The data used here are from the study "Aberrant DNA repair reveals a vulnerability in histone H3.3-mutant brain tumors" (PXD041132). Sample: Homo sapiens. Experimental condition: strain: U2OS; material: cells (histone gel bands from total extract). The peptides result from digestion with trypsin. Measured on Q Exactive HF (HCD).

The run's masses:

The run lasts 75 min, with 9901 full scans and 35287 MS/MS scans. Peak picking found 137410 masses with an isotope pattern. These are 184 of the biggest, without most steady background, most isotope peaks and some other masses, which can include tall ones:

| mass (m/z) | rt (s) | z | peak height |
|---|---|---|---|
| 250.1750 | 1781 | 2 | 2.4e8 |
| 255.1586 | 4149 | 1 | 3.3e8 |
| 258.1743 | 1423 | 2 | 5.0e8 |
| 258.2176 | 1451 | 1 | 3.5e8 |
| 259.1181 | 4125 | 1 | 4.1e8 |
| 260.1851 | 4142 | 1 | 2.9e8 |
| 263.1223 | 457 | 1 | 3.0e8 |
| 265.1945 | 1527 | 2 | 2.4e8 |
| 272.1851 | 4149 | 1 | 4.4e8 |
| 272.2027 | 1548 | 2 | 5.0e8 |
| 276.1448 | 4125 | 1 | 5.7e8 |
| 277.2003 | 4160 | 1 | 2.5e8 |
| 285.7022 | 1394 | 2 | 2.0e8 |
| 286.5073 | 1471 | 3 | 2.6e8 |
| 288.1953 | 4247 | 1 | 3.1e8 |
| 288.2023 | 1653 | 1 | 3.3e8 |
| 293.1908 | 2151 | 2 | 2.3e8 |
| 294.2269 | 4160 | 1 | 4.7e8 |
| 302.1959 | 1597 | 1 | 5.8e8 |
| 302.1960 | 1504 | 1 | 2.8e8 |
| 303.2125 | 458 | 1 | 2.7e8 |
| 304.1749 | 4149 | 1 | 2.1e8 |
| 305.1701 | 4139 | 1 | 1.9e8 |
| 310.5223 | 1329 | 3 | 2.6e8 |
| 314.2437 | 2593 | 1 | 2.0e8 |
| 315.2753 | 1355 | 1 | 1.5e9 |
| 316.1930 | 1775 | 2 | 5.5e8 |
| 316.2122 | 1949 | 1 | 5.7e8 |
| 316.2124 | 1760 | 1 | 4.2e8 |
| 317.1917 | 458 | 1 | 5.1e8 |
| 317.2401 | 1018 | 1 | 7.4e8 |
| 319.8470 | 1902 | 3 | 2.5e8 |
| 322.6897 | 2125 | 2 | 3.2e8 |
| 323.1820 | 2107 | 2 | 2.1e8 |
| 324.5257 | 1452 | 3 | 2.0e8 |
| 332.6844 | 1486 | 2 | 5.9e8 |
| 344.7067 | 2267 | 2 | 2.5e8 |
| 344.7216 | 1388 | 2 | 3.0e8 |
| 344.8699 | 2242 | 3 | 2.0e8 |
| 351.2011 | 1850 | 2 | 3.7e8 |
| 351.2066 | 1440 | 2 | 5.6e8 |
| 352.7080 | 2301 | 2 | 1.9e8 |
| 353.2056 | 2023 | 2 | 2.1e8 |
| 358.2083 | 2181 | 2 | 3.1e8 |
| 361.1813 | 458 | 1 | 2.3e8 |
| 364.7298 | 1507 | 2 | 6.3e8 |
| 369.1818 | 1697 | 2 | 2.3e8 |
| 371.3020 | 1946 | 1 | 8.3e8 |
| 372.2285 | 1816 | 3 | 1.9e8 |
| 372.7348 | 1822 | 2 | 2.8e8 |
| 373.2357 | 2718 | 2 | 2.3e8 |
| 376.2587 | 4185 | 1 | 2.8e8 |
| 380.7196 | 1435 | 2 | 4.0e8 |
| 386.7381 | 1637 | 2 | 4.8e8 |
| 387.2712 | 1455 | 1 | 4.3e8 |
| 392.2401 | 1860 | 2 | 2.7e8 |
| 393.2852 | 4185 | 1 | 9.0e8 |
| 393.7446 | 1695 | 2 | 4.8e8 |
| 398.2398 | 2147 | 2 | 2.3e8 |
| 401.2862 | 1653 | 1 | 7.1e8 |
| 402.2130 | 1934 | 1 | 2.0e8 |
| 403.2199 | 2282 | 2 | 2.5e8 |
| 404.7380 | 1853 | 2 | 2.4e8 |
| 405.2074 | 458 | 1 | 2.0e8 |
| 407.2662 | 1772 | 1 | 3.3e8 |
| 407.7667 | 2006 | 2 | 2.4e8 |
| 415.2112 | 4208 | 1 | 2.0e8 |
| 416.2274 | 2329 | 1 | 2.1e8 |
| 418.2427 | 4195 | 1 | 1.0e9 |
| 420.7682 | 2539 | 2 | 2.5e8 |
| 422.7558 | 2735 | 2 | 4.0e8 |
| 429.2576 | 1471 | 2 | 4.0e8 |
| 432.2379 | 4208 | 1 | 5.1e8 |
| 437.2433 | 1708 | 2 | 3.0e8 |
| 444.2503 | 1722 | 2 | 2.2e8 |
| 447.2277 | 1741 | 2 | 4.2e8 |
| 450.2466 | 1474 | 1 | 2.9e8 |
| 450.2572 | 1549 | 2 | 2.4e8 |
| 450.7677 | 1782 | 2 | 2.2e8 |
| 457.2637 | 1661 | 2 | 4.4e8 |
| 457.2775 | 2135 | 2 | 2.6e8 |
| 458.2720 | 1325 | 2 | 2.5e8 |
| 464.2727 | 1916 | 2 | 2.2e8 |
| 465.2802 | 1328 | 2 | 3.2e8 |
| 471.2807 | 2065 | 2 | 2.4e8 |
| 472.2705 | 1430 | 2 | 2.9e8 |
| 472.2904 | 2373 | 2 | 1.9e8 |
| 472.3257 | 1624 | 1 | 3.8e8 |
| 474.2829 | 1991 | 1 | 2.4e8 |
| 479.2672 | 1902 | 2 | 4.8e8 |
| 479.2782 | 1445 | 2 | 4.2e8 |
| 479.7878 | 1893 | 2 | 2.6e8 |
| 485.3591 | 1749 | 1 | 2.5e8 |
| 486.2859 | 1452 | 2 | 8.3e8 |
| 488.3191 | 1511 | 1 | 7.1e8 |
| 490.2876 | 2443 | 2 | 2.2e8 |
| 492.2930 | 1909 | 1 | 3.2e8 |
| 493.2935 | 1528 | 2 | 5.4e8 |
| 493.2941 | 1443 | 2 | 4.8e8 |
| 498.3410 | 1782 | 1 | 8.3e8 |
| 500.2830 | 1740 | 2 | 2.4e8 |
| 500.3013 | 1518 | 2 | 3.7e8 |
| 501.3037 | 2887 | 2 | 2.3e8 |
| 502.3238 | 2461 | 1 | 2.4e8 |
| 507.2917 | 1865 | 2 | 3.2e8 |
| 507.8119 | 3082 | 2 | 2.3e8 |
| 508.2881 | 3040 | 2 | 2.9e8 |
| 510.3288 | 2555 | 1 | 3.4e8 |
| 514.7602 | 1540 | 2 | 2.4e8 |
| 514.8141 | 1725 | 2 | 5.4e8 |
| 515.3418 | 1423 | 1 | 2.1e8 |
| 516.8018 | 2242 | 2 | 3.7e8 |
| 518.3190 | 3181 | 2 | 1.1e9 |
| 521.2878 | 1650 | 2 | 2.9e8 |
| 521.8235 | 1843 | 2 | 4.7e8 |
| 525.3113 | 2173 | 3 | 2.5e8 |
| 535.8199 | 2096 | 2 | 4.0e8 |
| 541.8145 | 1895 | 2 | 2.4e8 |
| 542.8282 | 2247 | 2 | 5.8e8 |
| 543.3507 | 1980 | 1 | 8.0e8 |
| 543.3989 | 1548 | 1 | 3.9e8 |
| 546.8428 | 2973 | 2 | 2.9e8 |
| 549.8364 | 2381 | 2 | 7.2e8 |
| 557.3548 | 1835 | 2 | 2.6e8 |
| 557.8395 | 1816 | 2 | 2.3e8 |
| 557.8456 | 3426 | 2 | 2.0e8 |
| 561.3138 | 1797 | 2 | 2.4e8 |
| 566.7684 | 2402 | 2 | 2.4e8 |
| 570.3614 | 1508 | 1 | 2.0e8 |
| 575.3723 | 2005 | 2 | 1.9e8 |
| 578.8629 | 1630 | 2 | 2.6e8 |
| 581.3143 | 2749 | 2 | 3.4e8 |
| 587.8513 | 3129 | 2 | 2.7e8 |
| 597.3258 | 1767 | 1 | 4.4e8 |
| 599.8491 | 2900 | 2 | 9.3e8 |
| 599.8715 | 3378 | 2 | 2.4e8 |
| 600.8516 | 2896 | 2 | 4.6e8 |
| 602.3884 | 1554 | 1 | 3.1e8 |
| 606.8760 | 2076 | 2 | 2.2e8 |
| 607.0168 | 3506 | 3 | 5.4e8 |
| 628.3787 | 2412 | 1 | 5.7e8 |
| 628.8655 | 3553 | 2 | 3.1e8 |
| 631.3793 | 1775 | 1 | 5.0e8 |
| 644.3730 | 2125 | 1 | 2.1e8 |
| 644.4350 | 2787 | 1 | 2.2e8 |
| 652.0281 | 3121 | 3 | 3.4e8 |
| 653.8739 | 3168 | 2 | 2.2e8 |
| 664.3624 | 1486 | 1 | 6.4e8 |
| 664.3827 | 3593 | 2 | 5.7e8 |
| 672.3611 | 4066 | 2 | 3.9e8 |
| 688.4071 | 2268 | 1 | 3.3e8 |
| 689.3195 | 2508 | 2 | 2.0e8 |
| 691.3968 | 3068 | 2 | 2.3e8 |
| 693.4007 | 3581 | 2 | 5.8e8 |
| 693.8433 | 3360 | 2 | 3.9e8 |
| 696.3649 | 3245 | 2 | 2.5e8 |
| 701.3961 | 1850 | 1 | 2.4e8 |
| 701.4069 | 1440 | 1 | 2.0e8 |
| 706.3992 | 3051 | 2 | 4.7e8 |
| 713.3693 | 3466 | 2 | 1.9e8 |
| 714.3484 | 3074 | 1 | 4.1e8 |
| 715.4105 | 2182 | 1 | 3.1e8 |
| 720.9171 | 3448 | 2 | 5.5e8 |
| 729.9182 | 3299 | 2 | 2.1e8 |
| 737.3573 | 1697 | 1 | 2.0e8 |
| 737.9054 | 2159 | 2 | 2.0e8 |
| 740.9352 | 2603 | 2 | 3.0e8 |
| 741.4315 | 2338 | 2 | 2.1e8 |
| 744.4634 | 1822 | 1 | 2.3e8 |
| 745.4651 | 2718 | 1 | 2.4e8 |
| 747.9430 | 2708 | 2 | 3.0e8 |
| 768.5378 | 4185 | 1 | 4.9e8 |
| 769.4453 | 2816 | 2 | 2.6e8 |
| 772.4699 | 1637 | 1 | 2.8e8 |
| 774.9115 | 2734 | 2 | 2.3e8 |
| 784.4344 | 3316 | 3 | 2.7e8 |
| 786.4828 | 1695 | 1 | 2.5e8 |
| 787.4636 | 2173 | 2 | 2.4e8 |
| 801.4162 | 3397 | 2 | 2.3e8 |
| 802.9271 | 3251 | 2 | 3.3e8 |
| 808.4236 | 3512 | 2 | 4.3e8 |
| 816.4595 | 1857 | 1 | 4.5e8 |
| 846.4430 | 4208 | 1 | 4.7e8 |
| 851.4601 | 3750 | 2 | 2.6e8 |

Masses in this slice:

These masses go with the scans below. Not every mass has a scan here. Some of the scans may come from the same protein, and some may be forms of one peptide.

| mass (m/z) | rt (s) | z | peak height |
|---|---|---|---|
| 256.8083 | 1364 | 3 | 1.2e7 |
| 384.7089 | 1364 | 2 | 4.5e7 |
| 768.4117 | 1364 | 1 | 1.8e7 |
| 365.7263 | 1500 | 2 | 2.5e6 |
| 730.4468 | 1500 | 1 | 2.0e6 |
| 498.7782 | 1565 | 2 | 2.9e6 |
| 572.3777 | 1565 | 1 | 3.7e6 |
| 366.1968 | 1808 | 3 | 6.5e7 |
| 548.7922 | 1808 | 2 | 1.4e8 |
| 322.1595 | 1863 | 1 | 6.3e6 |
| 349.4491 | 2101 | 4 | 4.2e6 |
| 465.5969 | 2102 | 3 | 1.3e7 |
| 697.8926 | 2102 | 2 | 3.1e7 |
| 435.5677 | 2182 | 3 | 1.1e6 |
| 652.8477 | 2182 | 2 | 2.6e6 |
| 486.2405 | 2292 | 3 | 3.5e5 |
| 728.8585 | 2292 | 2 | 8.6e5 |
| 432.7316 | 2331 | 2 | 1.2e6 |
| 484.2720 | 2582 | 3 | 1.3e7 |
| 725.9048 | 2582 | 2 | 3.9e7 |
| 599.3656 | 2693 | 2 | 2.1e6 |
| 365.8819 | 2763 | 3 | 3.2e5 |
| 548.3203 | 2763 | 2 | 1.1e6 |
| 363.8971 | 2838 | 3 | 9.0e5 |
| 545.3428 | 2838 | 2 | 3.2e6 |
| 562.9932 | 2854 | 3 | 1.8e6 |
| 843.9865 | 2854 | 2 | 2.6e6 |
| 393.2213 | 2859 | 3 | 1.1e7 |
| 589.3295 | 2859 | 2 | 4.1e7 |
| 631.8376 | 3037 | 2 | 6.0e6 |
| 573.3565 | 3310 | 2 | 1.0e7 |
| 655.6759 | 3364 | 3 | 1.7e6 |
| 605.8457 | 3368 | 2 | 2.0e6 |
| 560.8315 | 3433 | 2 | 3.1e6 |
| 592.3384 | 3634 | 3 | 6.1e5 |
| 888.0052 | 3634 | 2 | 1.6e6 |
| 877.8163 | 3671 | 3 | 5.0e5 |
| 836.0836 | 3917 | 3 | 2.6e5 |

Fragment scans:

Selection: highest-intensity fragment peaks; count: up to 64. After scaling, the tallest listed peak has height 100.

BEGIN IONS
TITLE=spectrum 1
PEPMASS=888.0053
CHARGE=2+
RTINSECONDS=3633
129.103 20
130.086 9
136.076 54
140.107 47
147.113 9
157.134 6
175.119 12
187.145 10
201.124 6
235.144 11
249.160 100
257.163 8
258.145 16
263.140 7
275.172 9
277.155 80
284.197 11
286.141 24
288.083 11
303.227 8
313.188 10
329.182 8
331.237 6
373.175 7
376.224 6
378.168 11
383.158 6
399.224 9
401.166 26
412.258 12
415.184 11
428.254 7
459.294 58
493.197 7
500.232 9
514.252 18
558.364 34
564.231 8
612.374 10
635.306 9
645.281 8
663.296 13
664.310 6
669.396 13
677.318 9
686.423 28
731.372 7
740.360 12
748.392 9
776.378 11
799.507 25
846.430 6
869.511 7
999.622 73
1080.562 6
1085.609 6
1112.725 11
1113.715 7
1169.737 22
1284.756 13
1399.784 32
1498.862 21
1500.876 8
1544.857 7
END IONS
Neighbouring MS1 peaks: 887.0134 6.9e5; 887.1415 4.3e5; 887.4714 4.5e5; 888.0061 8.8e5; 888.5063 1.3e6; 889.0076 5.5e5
Candidate: IYVDDGLISLQVK(+56.03)QK
Reliability: good, 90%
Source protein: Pyruvate kinase PKM (PKM, P14618)
Ion assignments: {"249.160": "a2", "277.155": "b2", "999.622": "y8", "459.294": "y3", "136.076": "imm(Y)", "558.364": "y4", "1399.784": "y12", "686.423": "y5", "401.166": "int(DDGL)", "799.507": "y6", "286.141": "int(DGL)", "1169.737": "y10", "1498.862": "y13", "129.103": "y1-H2O", "258.145": "y2-NH3", "663.296": "b6", "1284.756": "y11", "669.396": "y5-NH3", "412.258": "int(QVK(+56.03))", "378.168": "int(YVD)", "284.197": "int(VK(+56.03))", "235.144": "int(YV-CO)", "776.378": "b7", "288.083": "int(DDG)", "313.188": "int(K(+56.03)Q)", "275.172": "y2", "635.306": "a6", "147.113": "y1", "399.224": "int(DGLI)", "748.392": "a7", "130.086": "y1-NH3", "257.163": "y2-H2O", "329.182": "int(SLQ)", "263.140": "int(YV)", "428.254": "int(SLQV)", "869.511": "y7-NH3", "493.197": "int(YVDD)", "201.124": "int(IS)", "376.224": "b3"}

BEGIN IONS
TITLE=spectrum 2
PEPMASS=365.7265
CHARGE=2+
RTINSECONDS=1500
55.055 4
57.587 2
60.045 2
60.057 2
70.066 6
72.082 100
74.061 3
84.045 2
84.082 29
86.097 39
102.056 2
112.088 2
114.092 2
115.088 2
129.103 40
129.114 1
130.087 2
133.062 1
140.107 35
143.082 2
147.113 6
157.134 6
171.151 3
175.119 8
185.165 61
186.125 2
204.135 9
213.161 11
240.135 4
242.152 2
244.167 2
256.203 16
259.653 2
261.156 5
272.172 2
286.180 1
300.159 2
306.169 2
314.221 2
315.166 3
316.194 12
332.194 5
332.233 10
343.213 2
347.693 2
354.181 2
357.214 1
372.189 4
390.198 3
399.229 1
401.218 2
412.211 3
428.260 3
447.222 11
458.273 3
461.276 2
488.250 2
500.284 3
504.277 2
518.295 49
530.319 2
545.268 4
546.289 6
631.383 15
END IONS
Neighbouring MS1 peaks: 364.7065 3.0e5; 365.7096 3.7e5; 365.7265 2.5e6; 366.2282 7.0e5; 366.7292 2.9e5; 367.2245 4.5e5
Candidate: VLGEKGK
Reliability: firm, 99%
Source protein: Pyruvate kinase PKM (PKM, P14618)
Ion assignments: {"72.082": "imm(V)", "185.165": "a2", "518.295": "y5", "129.103": "y1-H2O", "86.097": "imm(L/I)", "84.082": "imm(K-NH3)", "631.383": "y6", "316.194": "y6++", "213.161": "b2", "332.233": "y3", "204.135": "y2", "147.113": "y1", "372.189": "int(GEKG)", "500.284": "y5-H2O", "315.166": "int(GEK)", "102.056": "imm(E)", "461.276": "y4", "314.221": "y3-H2O", "130.087": "y1-NH3", "186.125": "y2-H2O", "84.045": "imm(E-H2O)", "300.159": "int(LGE)", "259.653": "y5++", "399.229": "b4", "357.214": "prec-NH3++"}

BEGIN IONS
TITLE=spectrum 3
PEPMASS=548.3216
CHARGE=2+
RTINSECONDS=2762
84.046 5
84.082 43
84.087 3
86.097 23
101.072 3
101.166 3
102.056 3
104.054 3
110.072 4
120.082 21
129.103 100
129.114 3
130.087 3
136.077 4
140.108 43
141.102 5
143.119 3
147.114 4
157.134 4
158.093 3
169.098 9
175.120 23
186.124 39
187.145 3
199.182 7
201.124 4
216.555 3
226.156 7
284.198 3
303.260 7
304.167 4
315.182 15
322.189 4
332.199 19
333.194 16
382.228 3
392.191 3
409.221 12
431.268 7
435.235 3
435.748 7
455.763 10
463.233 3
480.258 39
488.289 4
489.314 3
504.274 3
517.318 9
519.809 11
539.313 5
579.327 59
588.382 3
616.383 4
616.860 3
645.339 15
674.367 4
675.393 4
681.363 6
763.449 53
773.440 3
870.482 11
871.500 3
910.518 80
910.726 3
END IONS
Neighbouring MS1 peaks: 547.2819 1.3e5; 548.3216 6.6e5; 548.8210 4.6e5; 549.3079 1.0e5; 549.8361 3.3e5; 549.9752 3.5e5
Candidate: GKFK(+56.03)VASFR
Reliability: good, 90%
Source protein: Phosphatidylethanolamine-binding protein 1 (PEBP1, P30086)
Ion assignments: {"910.518": "y7", "579.327": "y5", "763.449": "y6", "84.082": "imm(K-NH3)", "186.124": "b2", "480.258": "y4", "175.120": "y1", "120.082": "imm(F)", "332.199": "int(FK(+56.03))", "333.194": "b3", "315.182": "b3-H2O", "409.221": "y3", "519.809": "y8++", "455.763": "y7++", "517.318": "b4", "169.098": "b2-NH3", "431.268": "int(FK(+56.03)V)", "539.313": "prec-H2O++", "322.189": "y2", "616.383": "b5", "129.114": "imm(R)", "158.093": "y1-NH3", "382.228": "y6++", "392.191": "y3-NH3", "463.233": "y4-NH3", "284.198": "int(K(+56.03)V)"}

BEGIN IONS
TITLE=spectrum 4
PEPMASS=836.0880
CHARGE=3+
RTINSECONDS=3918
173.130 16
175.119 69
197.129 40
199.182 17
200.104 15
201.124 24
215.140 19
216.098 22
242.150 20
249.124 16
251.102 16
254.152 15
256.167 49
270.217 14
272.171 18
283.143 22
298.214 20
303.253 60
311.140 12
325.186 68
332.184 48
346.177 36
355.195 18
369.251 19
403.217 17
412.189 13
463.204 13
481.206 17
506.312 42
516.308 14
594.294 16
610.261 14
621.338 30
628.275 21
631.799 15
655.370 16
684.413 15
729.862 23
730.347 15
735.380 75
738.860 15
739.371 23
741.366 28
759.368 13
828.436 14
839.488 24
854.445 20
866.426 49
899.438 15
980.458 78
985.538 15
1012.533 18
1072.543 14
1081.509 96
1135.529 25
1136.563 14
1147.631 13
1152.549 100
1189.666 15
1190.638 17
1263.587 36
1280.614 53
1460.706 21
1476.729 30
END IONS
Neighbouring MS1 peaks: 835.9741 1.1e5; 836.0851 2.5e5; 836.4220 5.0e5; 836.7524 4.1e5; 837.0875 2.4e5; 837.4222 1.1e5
Candidate: ISYFTFIGTPVQATNMNDFK(+56.03)R
Reliability: good, 90%
Source protein: Thioredoxin-like protein 1 (TXNL1, O43396)
Ion assignments: {"1152.549": "y9", "1081.509": "y8", "980.458": "y7", "735.380": "y5", "175.119": "y1", "325.186": "int(PVQ)", "1280.614": "y10", "866.426": "y6", "506.312": "y3", "197.129": "int(PV)", "346.177": "b3-H2O", "1263.587": "y10-NH3", "1476.729": "y12", "621.338": "y4", "741.366": "b6-H2O", "1135.529": "y9-NH3", "201.124": "b2", "729.862": "y12-H2O++", "216.098": "int(TN)", "283.143": "int(YF-CO)", "854.445": "b7-H2O", "355.195": "int(GTPV)", "251.102": "int(SY)", "249.124": "int(FT)", "173.130": "a2", "594.294": "b5-H2O", "200.104": "int(QA)", "631.799": "y10-H2O++", "730.347": "y12-NH3++", "738.860": "y12++", "759.368": "b6", "412.189": "int(YFT)", "311.140": "int(YF)"}

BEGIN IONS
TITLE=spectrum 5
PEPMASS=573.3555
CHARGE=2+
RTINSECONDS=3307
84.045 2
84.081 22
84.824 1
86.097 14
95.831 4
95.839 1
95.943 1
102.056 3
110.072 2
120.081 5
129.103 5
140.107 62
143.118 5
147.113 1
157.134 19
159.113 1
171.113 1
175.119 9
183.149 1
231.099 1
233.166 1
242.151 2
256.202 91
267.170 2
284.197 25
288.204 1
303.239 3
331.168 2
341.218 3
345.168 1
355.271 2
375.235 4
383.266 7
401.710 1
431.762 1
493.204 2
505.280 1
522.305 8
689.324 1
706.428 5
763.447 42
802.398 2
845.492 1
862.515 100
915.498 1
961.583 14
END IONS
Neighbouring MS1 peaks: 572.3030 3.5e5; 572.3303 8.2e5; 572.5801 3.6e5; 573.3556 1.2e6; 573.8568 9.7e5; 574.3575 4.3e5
Candidate: K(+56.03)VVGK(+56.03)FSIR
Reliability: good, 85%
Source protein: Cytosolic non-specific dipeptidase (CNDP2, Q96KP4)
Ion assignments: {"862.515": "y7", "256.202": "a2", "763.447": "y6", "284.197": "b2", "157.134": "a1", "961.583": "y8", "86.097": "imm(L/I)", "175.119": "y1", "522.305": "y4", "383.266": "b3", "120.081": "imm(F)", "706.428": "y5", "375.235": "y3", "341.218": "int(VGK(+56.03))", "267.170": "b2-NH3", "355.271": "a3", "242.151": "int(GK(+56.03))", "845.492": "y7-NH3", "505.280": "y4-NH3", "288.204": "y2", "431.762": "y7++"}

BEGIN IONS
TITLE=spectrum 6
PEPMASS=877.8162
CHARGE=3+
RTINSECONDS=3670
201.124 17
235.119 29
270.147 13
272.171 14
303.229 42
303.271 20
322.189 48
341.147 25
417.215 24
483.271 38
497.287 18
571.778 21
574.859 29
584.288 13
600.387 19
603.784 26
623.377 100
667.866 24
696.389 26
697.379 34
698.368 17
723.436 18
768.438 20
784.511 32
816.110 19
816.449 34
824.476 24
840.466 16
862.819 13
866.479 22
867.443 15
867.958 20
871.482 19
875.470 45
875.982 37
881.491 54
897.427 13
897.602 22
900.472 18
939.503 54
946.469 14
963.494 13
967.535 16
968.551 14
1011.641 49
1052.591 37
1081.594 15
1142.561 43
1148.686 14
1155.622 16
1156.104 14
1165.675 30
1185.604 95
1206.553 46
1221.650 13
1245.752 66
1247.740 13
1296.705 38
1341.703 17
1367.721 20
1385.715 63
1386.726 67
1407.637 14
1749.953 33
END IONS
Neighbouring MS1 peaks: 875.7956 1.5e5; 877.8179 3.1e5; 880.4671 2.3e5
Candidate: IAHFDLK(+56.03)PENIMLLDKNVPNPR picked at isotope +1
Reliability: good, 90%
Source protein: Death-associated protein kinase 3 (DAPK3, O43293)
Ion assignments: {"939.503": "y8", "881.491": "b7", "322.189": "b3", "875.470": "y15++", "1296.705": "y11", "483.271": "y4", "1052.591": "y9", "697.379": "b6", "816.449": "y20+++ iso1", "1749.953": "y15", "1165.675": "y10", "696.389": "y6", "341.147": "int(PEN)", "667.866": "b11++", "824.476": "y7", "866.479": "y15-H2O++", "816.110": "y20+++", "871.482": "prec-H2O+++", "967.535": "y16++", "1081.594": "y18++", "272.171": "y2", "584.288": "b5", "1221.650": "b10"}

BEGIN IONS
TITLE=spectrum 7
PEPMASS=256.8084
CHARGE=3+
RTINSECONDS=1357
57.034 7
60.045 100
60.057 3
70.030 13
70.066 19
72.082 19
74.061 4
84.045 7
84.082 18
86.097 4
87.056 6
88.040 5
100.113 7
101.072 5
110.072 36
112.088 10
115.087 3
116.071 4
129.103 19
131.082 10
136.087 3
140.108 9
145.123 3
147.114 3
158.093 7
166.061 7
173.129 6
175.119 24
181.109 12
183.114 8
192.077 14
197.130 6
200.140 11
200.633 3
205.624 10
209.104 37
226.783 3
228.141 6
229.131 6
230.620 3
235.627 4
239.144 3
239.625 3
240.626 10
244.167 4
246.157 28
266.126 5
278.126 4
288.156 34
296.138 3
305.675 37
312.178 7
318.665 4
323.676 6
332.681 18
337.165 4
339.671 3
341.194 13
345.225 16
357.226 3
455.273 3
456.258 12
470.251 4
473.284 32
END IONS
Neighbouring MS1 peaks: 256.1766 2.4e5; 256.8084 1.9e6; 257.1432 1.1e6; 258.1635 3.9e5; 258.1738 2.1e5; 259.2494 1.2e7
Candidate: SAHQVAR
Reliability: firm, 99%
Source protein: Pyruvate kinase PKM (PKM, P14618)
Ion assignments: {"60.045": "a1", "209.104": "int(AH)", "305.675": "y5++", "110.072": "imm(H)", "473.284": "y4", "246.157": "y2", "175.119": "y1", "72.082": "imm(V)", "332.681": "y6-NH3++", "345.225": "y3", "341.194": "y6++", "456.258": "y4-NH3", "181.109": "int(AH-CO)", "112.088": "imm(R-NH3)", "131.082": "a2", "84.045": "imm(Q-NH3)", "158.093": "y1-NH3", "229.131": "y2-NH3", "101.072": "imm(Q)", "266.126": "int(HQ)", "278.126": "b3-H2O", "337.165": "int(AHQ)", "296.138": "b3", "455.273": "y4-H2O"}

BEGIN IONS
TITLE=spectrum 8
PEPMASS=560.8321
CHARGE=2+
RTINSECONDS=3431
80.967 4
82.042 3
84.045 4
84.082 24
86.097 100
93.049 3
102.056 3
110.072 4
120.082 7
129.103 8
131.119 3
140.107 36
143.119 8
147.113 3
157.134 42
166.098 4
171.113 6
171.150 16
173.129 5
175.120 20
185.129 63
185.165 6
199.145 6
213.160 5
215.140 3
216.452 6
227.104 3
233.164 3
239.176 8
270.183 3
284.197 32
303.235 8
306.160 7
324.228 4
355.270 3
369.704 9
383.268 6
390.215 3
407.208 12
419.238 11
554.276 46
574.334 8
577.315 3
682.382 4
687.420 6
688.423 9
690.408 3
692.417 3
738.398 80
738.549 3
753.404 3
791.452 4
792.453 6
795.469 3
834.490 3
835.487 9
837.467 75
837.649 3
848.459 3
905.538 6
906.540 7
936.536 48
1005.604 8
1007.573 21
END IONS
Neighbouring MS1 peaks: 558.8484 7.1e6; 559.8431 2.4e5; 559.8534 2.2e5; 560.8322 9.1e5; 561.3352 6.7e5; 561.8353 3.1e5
Candidate: LAVVK(+56.03)FTMR
Reliability: good, 90%
Source protein: Thioredoxin-like protein 1 (TXNL1, O43396)
Ion assignments: {"86.097": "imm(L/I)", "738.398": "y5", "837.467": "y6", "185.129": "b2", "936.536": "y7", "554.276": "y4", "157.134": "a2", "284.197": "b3", "1007.573": "y8", "175.120": "y1", "171.150": "int(VV-CO)", "407.208": "y3", "419.238": "y6++", "369.704": "y5++", "143.119": "int(AV-CO)", "120.082": "imm(F)", "306.160": "y2", "171.113": "int(AV)", "199.145": "int(VV)", "383.268": "b4", "355.270": "a4", "270.183": "int(AVV)"}

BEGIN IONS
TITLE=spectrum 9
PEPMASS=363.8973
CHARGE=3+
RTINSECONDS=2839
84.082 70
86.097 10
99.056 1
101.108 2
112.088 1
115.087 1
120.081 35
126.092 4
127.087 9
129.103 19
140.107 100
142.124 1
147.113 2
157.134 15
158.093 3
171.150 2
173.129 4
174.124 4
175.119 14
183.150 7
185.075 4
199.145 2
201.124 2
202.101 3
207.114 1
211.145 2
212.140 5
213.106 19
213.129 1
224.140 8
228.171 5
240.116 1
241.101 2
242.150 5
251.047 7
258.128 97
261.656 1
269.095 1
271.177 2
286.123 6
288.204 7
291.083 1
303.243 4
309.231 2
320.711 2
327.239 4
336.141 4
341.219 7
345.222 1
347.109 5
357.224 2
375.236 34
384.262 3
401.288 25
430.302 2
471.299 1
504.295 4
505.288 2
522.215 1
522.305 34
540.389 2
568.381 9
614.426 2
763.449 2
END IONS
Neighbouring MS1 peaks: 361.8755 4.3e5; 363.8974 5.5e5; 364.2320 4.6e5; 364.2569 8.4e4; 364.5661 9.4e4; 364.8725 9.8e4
Relative to scan 5, the neutral mass is about 56.03 Da lighter. The peaks in common include that scan's y1, y2, y3, y4 and y6. Moved by the same mass: that scan's b2 to 228.171, b3 to 327.239.
Candidate: KVVGK(+56.03)FSIR
Reliability: good, 90%
Source protein: Cytosolic non-specific dipeptidase (CNDP2, Q96KP4)
Ion assignments: {"84.082": "imm(K-NH3)", "120.081": "imm(F)", "522.305": "y4", "375.236": "y3", "175.119": "y1", "86.097": "imm(L/I)", "568.381": "b5", "288.204": "y2", "341.219": "int(VGK(+56.03))", "228.171": "b2", "327.239": "b3", "504.295": "y4-H2O", "384.262": "b4", "158.093": "y1-NH3", "271.177": "y2-NH3", "763.449": "y6", "309.231": "b3-H2O", "540.389": "a5", "357.224": "y3-H2O", "101.108": "a1", "211.145": "b2-NH3", "112.088": "imm(R-NH3)", "261.656": "y4++"}

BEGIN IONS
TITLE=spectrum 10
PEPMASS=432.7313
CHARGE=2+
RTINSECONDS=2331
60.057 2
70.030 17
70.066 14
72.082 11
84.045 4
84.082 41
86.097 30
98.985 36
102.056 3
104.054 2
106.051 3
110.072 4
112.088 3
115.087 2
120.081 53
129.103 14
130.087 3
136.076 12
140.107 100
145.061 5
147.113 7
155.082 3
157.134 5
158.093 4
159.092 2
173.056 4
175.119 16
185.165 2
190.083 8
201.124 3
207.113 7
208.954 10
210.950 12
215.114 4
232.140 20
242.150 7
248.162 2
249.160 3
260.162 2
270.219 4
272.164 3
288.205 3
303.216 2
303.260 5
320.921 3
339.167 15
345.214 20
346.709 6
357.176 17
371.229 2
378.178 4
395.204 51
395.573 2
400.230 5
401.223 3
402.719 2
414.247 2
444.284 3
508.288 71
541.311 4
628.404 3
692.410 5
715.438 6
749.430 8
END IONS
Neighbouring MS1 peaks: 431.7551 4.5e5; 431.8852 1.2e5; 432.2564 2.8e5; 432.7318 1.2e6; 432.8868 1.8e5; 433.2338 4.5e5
Candidate: DGK(+56.03)LYGR
Reliability: good, 90%
Source protein: Cytosolic non-specific dipeptidase (CNDP2, Q96KP4) (or a close relative)
Ion assignments: {"508.288": "y4", "395.204": "y3", "86.097": "imm(L/I)", "232.140": "y2", "357.176": "b3", "175.119": "y1", "339.167": "b3-H2O", "136.076": "imm(Y)", "749.430": "y6", "346.709": "y5++", "692.410": "y5", "145.061": "a2", "215.114": "y2-NH3", "173.056": "b2", "158.093": "y1-NH3", "378.178": "y3-NH3", "112.088": "imm(R-NH3)"}

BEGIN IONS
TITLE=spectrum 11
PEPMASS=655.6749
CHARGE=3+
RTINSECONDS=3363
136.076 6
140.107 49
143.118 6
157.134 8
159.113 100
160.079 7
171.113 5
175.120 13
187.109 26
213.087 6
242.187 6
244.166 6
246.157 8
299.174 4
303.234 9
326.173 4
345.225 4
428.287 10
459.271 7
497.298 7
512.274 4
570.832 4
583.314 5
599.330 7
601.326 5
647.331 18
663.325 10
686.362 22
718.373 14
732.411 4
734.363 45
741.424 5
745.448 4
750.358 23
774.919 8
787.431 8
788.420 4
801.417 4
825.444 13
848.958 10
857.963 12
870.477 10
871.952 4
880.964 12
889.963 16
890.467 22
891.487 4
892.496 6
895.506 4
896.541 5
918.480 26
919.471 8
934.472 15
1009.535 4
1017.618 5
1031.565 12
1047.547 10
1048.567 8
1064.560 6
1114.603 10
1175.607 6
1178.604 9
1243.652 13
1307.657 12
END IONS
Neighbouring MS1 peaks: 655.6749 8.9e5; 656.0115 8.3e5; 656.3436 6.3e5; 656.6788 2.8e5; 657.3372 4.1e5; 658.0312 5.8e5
Candidate: SVETLKEMIK(+72.02)SGMNVAR
Reliability: fair, 75%
Source protein: Pyruvate kinase PKM (PKM, P14618), if the peptide is right
Ion assignments: {"159.113": "a2", "734.363": "y7", "187.109": "b2", "890.467": "y15++ iso1", "647.331": "y6", "889.963": "y15++", "934.472": "y8", "718.373": "y12++", "175.120": "y1", "825.444": "y14++", "1307.657": "y11", "880.964": "y15-H2O++", "1178.604": "y10", "787.431": "b7", "246.157": "y2", "774.919": "y13++", "459.271": "y4", "143.118": "int(VA-CO)", "242.187": "int(LK)", "171.113": "int(VA)", "345.225": "y3", "512.274": "b5-H2O"}

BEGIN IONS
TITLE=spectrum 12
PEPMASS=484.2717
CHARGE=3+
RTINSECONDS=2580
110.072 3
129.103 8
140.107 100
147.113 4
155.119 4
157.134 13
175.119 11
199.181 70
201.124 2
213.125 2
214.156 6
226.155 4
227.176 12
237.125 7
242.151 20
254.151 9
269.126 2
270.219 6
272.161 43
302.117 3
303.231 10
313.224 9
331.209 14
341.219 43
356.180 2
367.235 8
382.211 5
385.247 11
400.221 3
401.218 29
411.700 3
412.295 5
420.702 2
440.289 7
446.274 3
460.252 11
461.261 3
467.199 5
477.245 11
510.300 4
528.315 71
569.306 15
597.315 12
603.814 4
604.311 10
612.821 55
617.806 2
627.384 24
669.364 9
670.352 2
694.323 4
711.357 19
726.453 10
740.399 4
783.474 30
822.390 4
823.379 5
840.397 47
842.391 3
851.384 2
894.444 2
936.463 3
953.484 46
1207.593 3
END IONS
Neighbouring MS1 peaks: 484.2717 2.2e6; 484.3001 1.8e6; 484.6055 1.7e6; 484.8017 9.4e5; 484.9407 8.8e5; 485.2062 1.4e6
Candidate: IISK(+56.03)IENHEGVR
Reliability: good, 90%
Source protein: Pyruvate kinase PKM (PKM, P14618)
Ion assignments: {"199.181": "a2", "612.821": "y10++", "840.397": "y7", "953.484": "y8", "272.161": "int(SK(+56.03))", "711.357": "y6", "569.306": "y9++", "331.209": "y3", "597.315": "y5", "227.176": "b2", "460.252": "y4", "385.247": "int(ISK(+56.03))", "175.119": "y1", "477.245": "y8++", "604.311": "y10-NH3++", "669.364": "y11++", "254.151": "int(SK(+56.03)-H2O)", "367.235": "int(ISK(+56.03)-H2O)", "823.379": "y7-NH3", "603.814": "y10-H2O++", "822.390": "y7-H2O", "694.323": "y6-NH3", "411.700": "y7-H2O++", "110.072": "imm(H)", "936.463": "y8-NH3", "420.702": "y7++", "201.124": "int(IS)", "356.180": "y6++"}

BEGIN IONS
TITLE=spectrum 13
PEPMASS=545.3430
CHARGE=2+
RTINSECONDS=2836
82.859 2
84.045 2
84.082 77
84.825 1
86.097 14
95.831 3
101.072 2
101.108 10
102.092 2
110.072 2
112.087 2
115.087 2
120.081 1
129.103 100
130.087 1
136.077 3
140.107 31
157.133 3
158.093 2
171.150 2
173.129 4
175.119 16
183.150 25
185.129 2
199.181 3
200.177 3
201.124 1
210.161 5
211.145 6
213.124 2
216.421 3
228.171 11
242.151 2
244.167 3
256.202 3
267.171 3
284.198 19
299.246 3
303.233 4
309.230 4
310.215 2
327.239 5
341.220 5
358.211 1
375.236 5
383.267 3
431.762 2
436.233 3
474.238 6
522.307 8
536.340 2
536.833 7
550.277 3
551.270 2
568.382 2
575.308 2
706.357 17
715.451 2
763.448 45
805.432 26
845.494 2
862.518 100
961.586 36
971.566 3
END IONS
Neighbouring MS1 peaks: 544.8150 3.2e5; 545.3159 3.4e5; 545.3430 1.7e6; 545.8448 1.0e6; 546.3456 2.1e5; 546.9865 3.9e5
The same neutral mass as scan 9, at another charge and at about the same time. Recurring here: scan 9's b2, b3, b5, y1, y3, y4 and y6.
Candidate: KVVGK(+56.03)FSIR
Reliability: good, 85%
Source protein: Cytosolic non-specific dipeptidase (CNDP2, Q96KP4)
Ion assignments: {"862.518": "y7", "84.082": "imm(K-NH3)", "763.448": "y6", "961.586": "y8", "175.119": "y1", "86.097": "imm(L/I)", "228.171": "b2", "101.108": "a1", "522.307": "y4", "536.833": "prec-NH3++", "211.145": "b2-NH3", "327.239": "b3", "375.236": "y3", "210.161": "b2-H2O", "341.220": "int(VGK(+56.03))", "309.230": "b3-H2O", "173.129": "int(SI-CO)", "200.177": "a2", "299.246": "a3", "845.494": "y7-NH3", "158.093": "y1-NH3", "431.762": "y7++", "112.087": "imm(R-NH3)", "242.151": "int(GK(+56.03))", "536.340": "prec-H2O++", "568.382": "b5", "310.215": "b3-NH3", "715.451": "b6", "201.124": "int(SI)", "358.211": "y3-NH3", "120.081": "imm(F)"}

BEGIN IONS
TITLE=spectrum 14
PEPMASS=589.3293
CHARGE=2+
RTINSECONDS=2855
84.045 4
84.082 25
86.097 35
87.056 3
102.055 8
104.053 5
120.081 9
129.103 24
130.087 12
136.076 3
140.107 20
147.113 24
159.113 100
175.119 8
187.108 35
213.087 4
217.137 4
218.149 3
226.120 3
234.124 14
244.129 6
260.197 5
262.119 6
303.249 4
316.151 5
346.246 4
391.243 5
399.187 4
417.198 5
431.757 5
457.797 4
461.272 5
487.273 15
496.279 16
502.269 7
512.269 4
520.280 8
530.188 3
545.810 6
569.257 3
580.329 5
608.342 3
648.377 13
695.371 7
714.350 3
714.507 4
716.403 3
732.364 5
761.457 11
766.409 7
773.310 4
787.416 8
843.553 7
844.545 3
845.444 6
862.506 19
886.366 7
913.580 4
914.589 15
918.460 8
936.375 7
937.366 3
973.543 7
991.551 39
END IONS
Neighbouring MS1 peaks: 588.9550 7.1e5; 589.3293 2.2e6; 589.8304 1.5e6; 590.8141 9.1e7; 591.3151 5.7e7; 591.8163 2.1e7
Candidate: SVETLKEMIK
Reliability: firm, 99%
Source protein: Pyruvate kinase PKM (PKM, P14618)
Ion assignments: {"159.113": "a2", "991.551": "y8", "187.108": "b2", "86.097": "imm(L/I)", "84.082": "imm(K-NH3)", "129.103": "y1-H2O", "147.113": "y1", "862.506": "y7", "496.279": "y8++", "487.273": "y8-H2O++", "648.377": "y5", "130.087": "y1-NH3", "761.457": "y6", "520.280": "y4", "102.055": "imm(E)", "787.416": "b7", "918.460": "b8", "502.269": "y4-H2O", "973.543": "y8-H2O", "545.810": "y9++", "417.198": "b4", "431.757": "y7++", "580.329": "prec-H2O++", "316.151": "b3", "260.197": "y2", "104.053": "imm(M)", "399.187": "b4-H2O", "84.045": "imm(E-H2O)", "512.269": "b5-H2O"}

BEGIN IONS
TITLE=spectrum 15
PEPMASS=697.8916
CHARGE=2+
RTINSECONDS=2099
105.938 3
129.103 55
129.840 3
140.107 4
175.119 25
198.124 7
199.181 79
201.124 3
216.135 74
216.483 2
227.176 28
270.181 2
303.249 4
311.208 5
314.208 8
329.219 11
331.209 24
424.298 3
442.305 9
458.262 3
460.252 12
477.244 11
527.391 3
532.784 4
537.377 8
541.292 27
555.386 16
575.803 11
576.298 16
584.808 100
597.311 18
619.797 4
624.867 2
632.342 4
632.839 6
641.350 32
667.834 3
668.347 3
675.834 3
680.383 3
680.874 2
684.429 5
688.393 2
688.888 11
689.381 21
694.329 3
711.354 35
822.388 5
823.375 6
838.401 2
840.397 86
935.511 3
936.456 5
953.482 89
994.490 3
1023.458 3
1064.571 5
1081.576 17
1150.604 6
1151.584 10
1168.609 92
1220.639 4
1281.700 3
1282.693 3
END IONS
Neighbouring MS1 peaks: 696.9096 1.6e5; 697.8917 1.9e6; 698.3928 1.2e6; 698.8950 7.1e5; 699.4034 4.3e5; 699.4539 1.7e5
Against scan 12, the neutral mass is about 56.02 Da lighter. The peaks in common include that scan's y1, y3, y4, y5, y6, y7, y8 and y8++. Shifted by that mass, divided by the ion's charge: that scan's y9++ to 541.292, y10++ to 584.808, y11++ to 641.350.
Candidate: IISKIENHEGVR
Reliability: firm, 99%
Source protein: Pyruvate kinase PKM (PKM, P14618)
Ion assignments: {"584.808": "y10++", "1168.609": "y10", "953.482": "y8", "840.397": "y7", "199.181": "a2", "216.135": "int(SK)", "711.354": "y6", "641.350": "y11++", "227.176": "b2", "541.292": "y9++", "175.119": "y1", "331.209": "y3", "689.381": "prec-NH3++", "597.311": "y5", "1081.576": "y9", "555.386": "b5", "576.298": "y10-NH3++", "460.252": "y4", "477.244": "y8++", "688.888": "prec-H2O++", "329.219": "int(ISK)", "575.803": "y10-H2O++", "1151.584": "y10-NH3", "442.305": "b4", "537.377": "b5-H2O", "314.208": "b3", "198.124": "int(SK-H2O)", "823.375": "y7-NH3", "1150.604": "y10-H2O", "632.839": "y11-NH3++", "311.208": "int(ISK-H2O)", "1064.571": "b9", "936.456": "y8-NH3", "822.388": "y7-H2O", "684.429": "b6", "632.342": "y11-H2O++", "694.329": "y6-NH3", "201.124": "int(IS)", "527.391": "a5", "1282.693": "y11 iso1", "1281.700": "y11", "458.262": "int(SKIE)"}

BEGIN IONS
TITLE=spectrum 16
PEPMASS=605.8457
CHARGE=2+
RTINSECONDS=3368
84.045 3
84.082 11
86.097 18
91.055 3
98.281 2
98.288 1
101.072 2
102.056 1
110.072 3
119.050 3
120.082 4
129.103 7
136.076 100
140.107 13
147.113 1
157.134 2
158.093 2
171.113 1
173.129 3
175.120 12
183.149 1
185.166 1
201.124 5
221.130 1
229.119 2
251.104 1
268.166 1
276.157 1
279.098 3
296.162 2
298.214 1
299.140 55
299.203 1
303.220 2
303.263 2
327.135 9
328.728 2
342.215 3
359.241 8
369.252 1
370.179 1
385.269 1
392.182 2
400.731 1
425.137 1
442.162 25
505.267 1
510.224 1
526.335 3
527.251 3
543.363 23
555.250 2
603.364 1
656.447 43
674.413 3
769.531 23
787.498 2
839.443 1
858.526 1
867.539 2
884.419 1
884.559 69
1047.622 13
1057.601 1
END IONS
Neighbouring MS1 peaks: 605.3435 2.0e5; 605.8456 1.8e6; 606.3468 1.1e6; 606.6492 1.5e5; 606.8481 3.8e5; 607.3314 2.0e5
Candidate: YYDILK(+56.03)K(+56.03)R
Reliability: good, 90%
Source protein: ATP-dependent RNA helicase DHX15 (DHX15, O43143)
Ion assignments: {"136.076": "imm(Y)", "884.559": "y6", "299.140": "a2", "656.447": "y4", "442.162": "b3", "769.531": "y5", "543.363": "y3", "86.097": "imm(L/I)", "1047.622": "y7", "175.120": "y1", "327.135": "b2", "359.241": "y2", "201.124": "int(DI-CO)", "342.215": "y2-NH3", "279.098": "int(YD)", "526.335": "y3-NH3", "527.251": "a4", "392.182": "int(YDI)", "555.250": "b4", "867.539": "y6-NH3", "229.119": "int(DI)", "158.093": "y1-NH3", "328.728": "y4++", "251.104": "int(YD-CO)", "298.214": "int(LK(+56.03))", "385.269": "y5++", "369.252": "int(K(+56.03)K(+56.03))", "505.267": "int(YDIL)"}

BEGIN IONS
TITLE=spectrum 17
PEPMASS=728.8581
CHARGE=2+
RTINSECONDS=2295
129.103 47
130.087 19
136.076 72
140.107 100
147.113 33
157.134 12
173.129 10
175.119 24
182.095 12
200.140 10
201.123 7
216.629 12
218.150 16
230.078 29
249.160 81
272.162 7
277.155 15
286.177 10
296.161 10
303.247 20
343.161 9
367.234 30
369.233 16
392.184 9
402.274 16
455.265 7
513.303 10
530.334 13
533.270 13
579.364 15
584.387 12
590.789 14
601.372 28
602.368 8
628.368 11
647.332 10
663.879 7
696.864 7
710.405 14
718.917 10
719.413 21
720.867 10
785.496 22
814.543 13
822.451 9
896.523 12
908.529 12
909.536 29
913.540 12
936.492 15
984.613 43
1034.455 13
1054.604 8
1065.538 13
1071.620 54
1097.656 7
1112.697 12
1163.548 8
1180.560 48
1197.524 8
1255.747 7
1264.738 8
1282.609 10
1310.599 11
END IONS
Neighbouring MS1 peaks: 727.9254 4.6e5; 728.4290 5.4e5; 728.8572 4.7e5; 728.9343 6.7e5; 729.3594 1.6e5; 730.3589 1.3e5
Candidate: YIDENQDRYIK
Reliability: firm, 99%
Source protein: Cytosolic non-specific dipeptidase (CNDP2, Q96KP4)
Ion assignments: {"249.160": "a2", "136.076": "imm(Y)", "1180.560": "y9", "129.103": "y1-H2O", "147.113": "y1", "130.087": "y1-NH3", "277.155": "b2", "579.364": "y4", "936.492": "y7", "590.789": "y9++", "1034.455": "b8", "533.270": "y8++", "1065.538": "y8", "1310.599": "b10", "1282.609": "a10", "647.332": "y10++", "392.184": "b3", "822.451": "y6", "1163.548": "y9-NH3", "1197.524": "b9"}

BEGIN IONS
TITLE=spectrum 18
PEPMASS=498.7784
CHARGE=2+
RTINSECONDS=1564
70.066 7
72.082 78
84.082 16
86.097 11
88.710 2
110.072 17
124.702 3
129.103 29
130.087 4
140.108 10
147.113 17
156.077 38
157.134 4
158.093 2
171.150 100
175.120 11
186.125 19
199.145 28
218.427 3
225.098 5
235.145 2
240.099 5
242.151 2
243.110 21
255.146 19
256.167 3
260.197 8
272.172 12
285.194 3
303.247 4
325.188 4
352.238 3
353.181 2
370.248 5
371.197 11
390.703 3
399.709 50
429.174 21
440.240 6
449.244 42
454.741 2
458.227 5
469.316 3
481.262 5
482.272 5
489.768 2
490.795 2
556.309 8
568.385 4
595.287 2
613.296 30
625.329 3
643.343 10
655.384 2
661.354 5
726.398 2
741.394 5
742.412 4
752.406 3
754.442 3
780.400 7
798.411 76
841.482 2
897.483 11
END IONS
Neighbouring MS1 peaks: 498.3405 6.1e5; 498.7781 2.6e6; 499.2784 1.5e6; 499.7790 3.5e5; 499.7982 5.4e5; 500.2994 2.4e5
Candidate: VVGKK(+56.03)GESH
Reliability: good, 90%
Source protein: Thioredoxin-like protein 1 (TXNL1, O43396)
Ion assignments: {"171.150": "a2", "72.082": "imm(V)", "798.411": "y7", "399.709": "y7++", "449.244": "y8++", "156.077": "y1", "613.296": "y5", "199.145": "b2", "243.110": "y2", "429.174": "y4", "186.125": "int(GK)", "110.072": "imm(H)", "84.082": "imm(K-NH3)", "371.197": "y6++", "897.483": "y8", "780.400": "y7-H2O", "440.240": "y8-H2O++", "370.248": "int(GKK(+56.03))", "225.098": "y2-H2O", "458.227": "int(K(+56.03)GES)", "741.394": "y6", "568.385": "b5", "390.703": "y7-H2O++", "469.316": "int(VGKK(+56.03))", "256.167": "b3", "285.194": "int(VGK)", "754.442": "b7", "489.768": "prec-H2O++", "841.482": "b8", "242.151": "int(K(+56.03)G)", "595.287": "y5-H2O"}

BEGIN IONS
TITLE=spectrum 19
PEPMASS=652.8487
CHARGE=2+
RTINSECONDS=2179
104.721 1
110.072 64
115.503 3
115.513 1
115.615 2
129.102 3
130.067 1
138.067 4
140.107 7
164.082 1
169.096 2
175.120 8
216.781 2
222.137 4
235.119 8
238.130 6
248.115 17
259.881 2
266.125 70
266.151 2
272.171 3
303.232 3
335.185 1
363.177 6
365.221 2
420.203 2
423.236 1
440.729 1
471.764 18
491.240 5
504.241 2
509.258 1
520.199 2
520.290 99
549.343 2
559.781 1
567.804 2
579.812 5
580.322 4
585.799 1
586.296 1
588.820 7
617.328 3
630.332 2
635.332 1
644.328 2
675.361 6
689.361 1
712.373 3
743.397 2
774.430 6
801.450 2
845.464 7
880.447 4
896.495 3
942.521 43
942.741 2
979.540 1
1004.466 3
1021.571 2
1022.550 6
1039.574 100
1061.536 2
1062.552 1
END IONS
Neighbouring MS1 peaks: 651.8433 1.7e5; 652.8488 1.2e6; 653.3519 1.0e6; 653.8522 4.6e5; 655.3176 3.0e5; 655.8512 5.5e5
Candidate: AGHPPAVK(+56.03)AGGMR
Reliability: good, 90%
Source protein: Death-associated protein 1 (DAP, P51397)
Ion assignments: {"1039.574": "y10", "520.290": "y10++", "266.125": "b3", "110.072": "imm(H)", "942.521": "b10", "471.764": "b10++", "248.115": "b3-H2O", "175.120": "y1", "235.119": "int(HP)", "845.464": "y8", "588.820": "y11++", "363.177": "b4", "774.430": "y7", "1022.550": "y10-NH3", "238.130": "a3", "675.361": "y6", "491.240": "y5", "617.328": "y12++", "420.203": "y4", "549.343": "int(PPAVK(+56.03))", "169.096": "int(PA)", "630.332": "b7", "266.151": "int(PPA)", "365.221": "int(PPAV)", "335.185": "a4", "423.236": "y8++"}

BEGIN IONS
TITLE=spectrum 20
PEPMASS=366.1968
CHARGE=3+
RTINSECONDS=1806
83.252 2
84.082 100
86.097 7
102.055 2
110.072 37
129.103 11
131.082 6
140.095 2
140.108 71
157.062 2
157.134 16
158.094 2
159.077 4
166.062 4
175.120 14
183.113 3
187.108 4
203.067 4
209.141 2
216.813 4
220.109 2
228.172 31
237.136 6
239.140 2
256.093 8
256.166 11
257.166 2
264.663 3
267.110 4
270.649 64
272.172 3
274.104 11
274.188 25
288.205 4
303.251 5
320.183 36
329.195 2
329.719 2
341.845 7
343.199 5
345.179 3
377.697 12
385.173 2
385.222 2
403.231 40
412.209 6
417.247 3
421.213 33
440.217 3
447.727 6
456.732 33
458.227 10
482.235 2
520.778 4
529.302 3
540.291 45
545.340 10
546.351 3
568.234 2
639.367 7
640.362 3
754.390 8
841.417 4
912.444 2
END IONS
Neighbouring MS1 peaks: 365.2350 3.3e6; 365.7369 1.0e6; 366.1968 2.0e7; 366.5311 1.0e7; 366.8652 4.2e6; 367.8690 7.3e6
Candidate: K(+56.03)ASDVHEVR
Reliability: good, 85%
Alternative assignments: (+56.03)-KASDVHEVR - speculative, 5%
Source protein: Pyruvate kinase PKM (PKM, P14618)
Ion assignments (first sequence): {"270.649": "y4++", "540.291": "y4", "403.231": "y3", "110.072": "imm(H)", "320.183": "y5++", "421.213": "y7++", "456.732": "y8++", "228.172": "a2", "274.188": "y2", "157.134": "a1", "175.120": "y1", "377.697": "y6++", "256.166": "b2", "274.104": "int(ASD)", "458.227": "b4", "754.390": "y6", "256.093": "int(ASD-H2O)", "447.727": "y8-H2O++", "237.136": "int(VH)", "131.082": "int(AS-CO)", "343.199": "b3", "841.417": "y7", "159.077": "int(AS)", "267.110": "int(HE)", "203.067": "int(SD)", "440.217": "b4-H2O", "158.094": "y1-NH3", "209.141": "int(VH-CO)", "239.140": "b2-NH3", "385.222": "y3-H2O", "102.055": "imm(E)"}

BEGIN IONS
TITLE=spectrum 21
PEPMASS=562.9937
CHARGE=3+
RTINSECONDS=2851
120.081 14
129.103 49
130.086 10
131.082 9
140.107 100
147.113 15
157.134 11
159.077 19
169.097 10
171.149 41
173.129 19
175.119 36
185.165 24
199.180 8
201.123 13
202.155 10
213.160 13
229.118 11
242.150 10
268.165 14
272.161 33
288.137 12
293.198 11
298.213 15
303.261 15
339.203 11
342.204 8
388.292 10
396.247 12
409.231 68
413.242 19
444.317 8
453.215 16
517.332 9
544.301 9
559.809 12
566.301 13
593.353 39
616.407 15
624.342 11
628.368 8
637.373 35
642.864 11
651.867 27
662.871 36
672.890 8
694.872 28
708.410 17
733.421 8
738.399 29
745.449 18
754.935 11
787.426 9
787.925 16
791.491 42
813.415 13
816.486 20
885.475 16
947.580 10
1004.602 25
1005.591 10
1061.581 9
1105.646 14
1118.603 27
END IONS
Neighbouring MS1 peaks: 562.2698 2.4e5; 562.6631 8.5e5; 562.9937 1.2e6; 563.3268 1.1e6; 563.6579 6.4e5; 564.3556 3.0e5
Candidate: TGLIK(+56.03)GSGTAEVELKK
Reliability: good, 90%
Source protein: Pyruvate kinase PKM (PKM, P14618)
Ion assignments: {"129.103": "y1-H2O", "272.161": "b3", "1118.603": "y11", "651.867": "y12++", "816.486": "y7", "159.077": "b2", "745.449": "y6", "708.410": "y13++", "147.113": "y1", "616.407": "y5", "559.809": "y11++", "642.864": "y12-H2O++", "388.292": "y3", "130.086": "y1-NH3", "517.332": "y4", "1061.581": "y10", "131.082": "a2", "342.204": "int(VEL)"}

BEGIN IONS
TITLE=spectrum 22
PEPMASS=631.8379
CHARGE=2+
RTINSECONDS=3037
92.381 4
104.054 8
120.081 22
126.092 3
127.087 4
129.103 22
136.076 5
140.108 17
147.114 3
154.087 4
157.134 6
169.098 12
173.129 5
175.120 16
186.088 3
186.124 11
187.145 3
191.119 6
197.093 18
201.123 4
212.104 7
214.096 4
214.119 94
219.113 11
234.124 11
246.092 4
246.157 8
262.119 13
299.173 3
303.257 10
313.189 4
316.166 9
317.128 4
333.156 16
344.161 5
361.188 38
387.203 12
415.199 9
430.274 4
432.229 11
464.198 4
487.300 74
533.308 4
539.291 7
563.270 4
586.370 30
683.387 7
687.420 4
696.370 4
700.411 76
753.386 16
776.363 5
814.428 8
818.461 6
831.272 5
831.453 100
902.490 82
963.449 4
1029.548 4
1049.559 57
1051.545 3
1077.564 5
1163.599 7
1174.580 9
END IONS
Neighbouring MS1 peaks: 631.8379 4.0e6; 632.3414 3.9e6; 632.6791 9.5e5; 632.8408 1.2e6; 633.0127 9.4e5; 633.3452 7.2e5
Candidate: VNFAMNVGK(+56.03)AR
Reliability: good, 90%
Source protein: Pyruvate kinase PKM (PKM, P14618)
Ion assignments: {"831.453": "y7", "214.119": "b2", "902.490": "y8", "700.411": "y6", "487.300": "y4", "1049.559": "y9", "361.188": "b3", "586.370": "y5", "120.081": "imm(F)", "197.093": "b2-NH3", "175.120": "y1", "333.156": "int(NFA)", "262.119": "int(NF)", "234.124": "int(NF-CO)", "432.229": "b4", "186.124": "a2", "219.113": "int(FA)", "415.199": "b4-NH3", "246.157": "y2", "104.054": "imm(M)", "814.428": "y7-NH3", "1163.599": "y10", "683.387": "y6-NH3", "191.119": "int(FA-CO)", "344.161": "b3-NH3", "317.128": "int(AMN)", "464.198": "int(NFAM)", "563.270": "b5", "246.092": "int(MN)", "430.274": "y3", "313.189": "int(GK(+56.03)A)"}

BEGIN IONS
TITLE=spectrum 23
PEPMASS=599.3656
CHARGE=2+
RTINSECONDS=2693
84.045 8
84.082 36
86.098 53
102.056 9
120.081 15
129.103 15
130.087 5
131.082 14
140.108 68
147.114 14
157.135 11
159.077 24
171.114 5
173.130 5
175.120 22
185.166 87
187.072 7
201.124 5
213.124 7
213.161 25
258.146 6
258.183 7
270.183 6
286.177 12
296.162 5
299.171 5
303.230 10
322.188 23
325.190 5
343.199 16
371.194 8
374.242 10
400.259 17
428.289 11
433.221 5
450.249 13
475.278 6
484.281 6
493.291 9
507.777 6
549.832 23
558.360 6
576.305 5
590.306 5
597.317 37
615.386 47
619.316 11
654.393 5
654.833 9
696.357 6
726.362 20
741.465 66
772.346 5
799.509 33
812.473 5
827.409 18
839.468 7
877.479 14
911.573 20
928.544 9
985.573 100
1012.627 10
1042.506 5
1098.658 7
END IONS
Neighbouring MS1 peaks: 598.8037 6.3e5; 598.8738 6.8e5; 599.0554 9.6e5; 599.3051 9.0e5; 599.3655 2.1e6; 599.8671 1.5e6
Relative to scan 2, the neutral mass is about 467.28 Da heavier. Shared peaks include that scan's b2 and y1. Shifted by that mass, divided by the ion's charge: scan 2's y3 to 799.509 (y6 here), y4 to 928.544 (y7 here), y5 to 985.573 (y8 here), y5++ to 493.291 (y8++ here), y6 to 1098.658 (y9 here).
Candidate: VLGEK(+56.03)GK(+56.03)NIK
Reliability: good, 90%
Source protein: Pyruvate kinase PKM (PKM, P14618)
Ion assignments: {"985.573": "y8", "185.166": "a2", "86.098": "imm(L/I)", "615.386": "y5", "84.082": "imm(K-NH3)", "799.509": "y6", "213.161": "b2", "159.077": "int(GE-CO)", "549.832": "y9++", "400.259": "y6++", "129.103": "y1-H2O", "147.114": "y1", "374.242": "y3", "493.291": "y8++", "102.056": "imm(E)", "928.544": "y7", "371.194": "int(GEK(+56.03))", "84.045": "imm(E-H2O)", "1098.658": "y9", "187.072": "int(GE)", "484.281": "y8-H2O++", "270.183": "b3", "558.360": "y4", "299.171": "int(K(+56.03)N)", "171.114": "int(LG)", "130.087": "y1-NH3"}

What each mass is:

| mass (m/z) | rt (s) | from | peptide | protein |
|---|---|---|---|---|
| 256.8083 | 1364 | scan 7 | SAHQVAR | PKM |
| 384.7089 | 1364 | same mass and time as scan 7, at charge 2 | SAHQVAR | PKM |
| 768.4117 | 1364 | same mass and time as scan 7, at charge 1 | SAHQVAR | PKM |
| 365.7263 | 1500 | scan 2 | VLGEKGK | PKM |
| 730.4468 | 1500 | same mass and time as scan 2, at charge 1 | VLGEKGK | PKM |
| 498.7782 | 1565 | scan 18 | VVGKK(+56.03)GESH | TXNL1 |
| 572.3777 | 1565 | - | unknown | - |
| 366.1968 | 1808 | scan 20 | K(+56.03)ASDVHEVR (site uncertain) | PKM |
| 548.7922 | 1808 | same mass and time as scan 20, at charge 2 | K(+56.03)ASDVHEVR (site uncertain) | PKM |
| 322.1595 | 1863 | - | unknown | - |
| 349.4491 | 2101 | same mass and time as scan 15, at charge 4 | IISKIENHEGVR | PKM |
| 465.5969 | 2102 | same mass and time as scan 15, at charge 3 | IISKIENHEGVR | PKM |
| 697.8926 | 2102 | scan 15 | IISKIENHEGVR | PKM |
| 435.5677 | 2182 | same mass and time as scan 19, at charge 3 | AGHPPAVK(+56.03)AGGMR | DAP |
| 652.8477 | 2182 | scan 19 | AGHPPAVK(+56.03)AGGMR | DAP |
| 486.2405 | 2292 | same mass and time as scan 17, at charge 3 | YIDENQDRYIK | CNDP2 |
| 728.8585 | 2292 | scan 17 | YIDENQDRYIK | CNDP2 |
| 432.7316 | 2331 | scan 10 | DGK(+56.03)LYGR | CNDP2 (or a close relative) |
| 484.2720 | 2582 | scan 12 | IISK(+56.03)IENHEGVR | PKM |
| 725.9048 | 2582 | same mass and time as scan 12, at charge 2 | IISK(+56.03)IENHEGVR | PKM |
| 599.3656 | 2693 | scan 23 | VLGEK(+56.03)GK(+56.03)NIK | PKM |
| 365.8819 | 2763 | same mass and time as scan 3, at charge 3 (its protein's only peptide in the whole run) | GKFK(+56.03)VASFR | PEBP1 (rests on one peptide) |
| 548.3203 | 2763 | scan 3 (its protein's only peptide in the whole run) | GKFK(+56.03)VASFR | PEBP1 (rests on one peptide) |
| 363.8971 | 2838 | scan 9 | KVVGK(+56.03)FSIR | CNDP2 |
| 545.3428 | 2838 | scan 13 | KVVGK(+56.03)FSIR | CNDP2 |
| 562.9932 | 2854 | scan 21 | TGLIK(+56.03)GSGTAEVELKK | PKM |
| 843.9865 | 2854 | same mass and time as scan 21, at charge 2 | TGLIK(+56.03)GSGTAEVELKK | PKM |
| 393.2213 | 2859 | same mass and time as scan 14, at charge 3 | SVETLKEMIK | PKM |
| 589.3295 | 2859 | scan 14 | SVETLKEMIK | PKM |
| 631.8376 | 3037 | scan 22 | VNFAMNVGK(+56.03)AR | PKM |
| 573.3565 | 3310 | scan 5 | K(+56.03)VVGK(+56.03)FSIR | CNDP2 |
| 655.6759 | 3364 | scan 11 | SVETLKEMIK(+72.02)SGMNVAR (uncertain) | PKM, if the peptide is right |
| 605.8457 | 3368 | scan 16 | YYDILK(+56.03)K(+56.03)R | DHX15 |
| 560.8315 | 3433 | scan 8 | LAVVK(+56.03)FTMR | TXNL1 |
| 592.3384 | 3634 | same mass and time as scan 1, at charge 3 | IYVDDGLISLQVK(+56.03)QK | PKM |
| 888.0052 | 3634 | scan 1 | IYVDDGLISLQVK(+56.03)QK | PKM |
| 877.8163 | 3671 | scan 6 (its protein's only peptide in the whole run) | IAHFDLK(+56.03)PENIMLLDKNVPNPR picked at isotope +1 | DAPK3 (rests on one peptide) |
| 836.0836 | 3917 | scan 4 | ISYFTFIGTPVQATNMNDFK(+56.03)R | TXNL1 |

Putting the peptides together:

- Scans 1, 2, 7, 12, 14, 15, 20, 21, 22 and 23: 9 peptides of Pyruvate kinase PKM (PKM, P14618). These scans cover residues 57-66, 121-136, 174-188, 247-255, 257-278, 437-443 and 490-500 of its 531 residues. Scan 11 may belong here too.
- Scans 4, 8 and 18: 3 peptides of Thioredoxin-like protein 1 (TXNL1, O43396). These scans cover residues 24-32 and 260-289 of its 289 residues.
- Scans 5, 9, 10, 13 and 17: 3 peptides of Cytosolic non-specific dipeptidase (CNDP2, Q96KP4). These scans cover residues 10-20, 122-128 and 335-343 of its 475 residues. 1 of the peptides could also come from a close relative.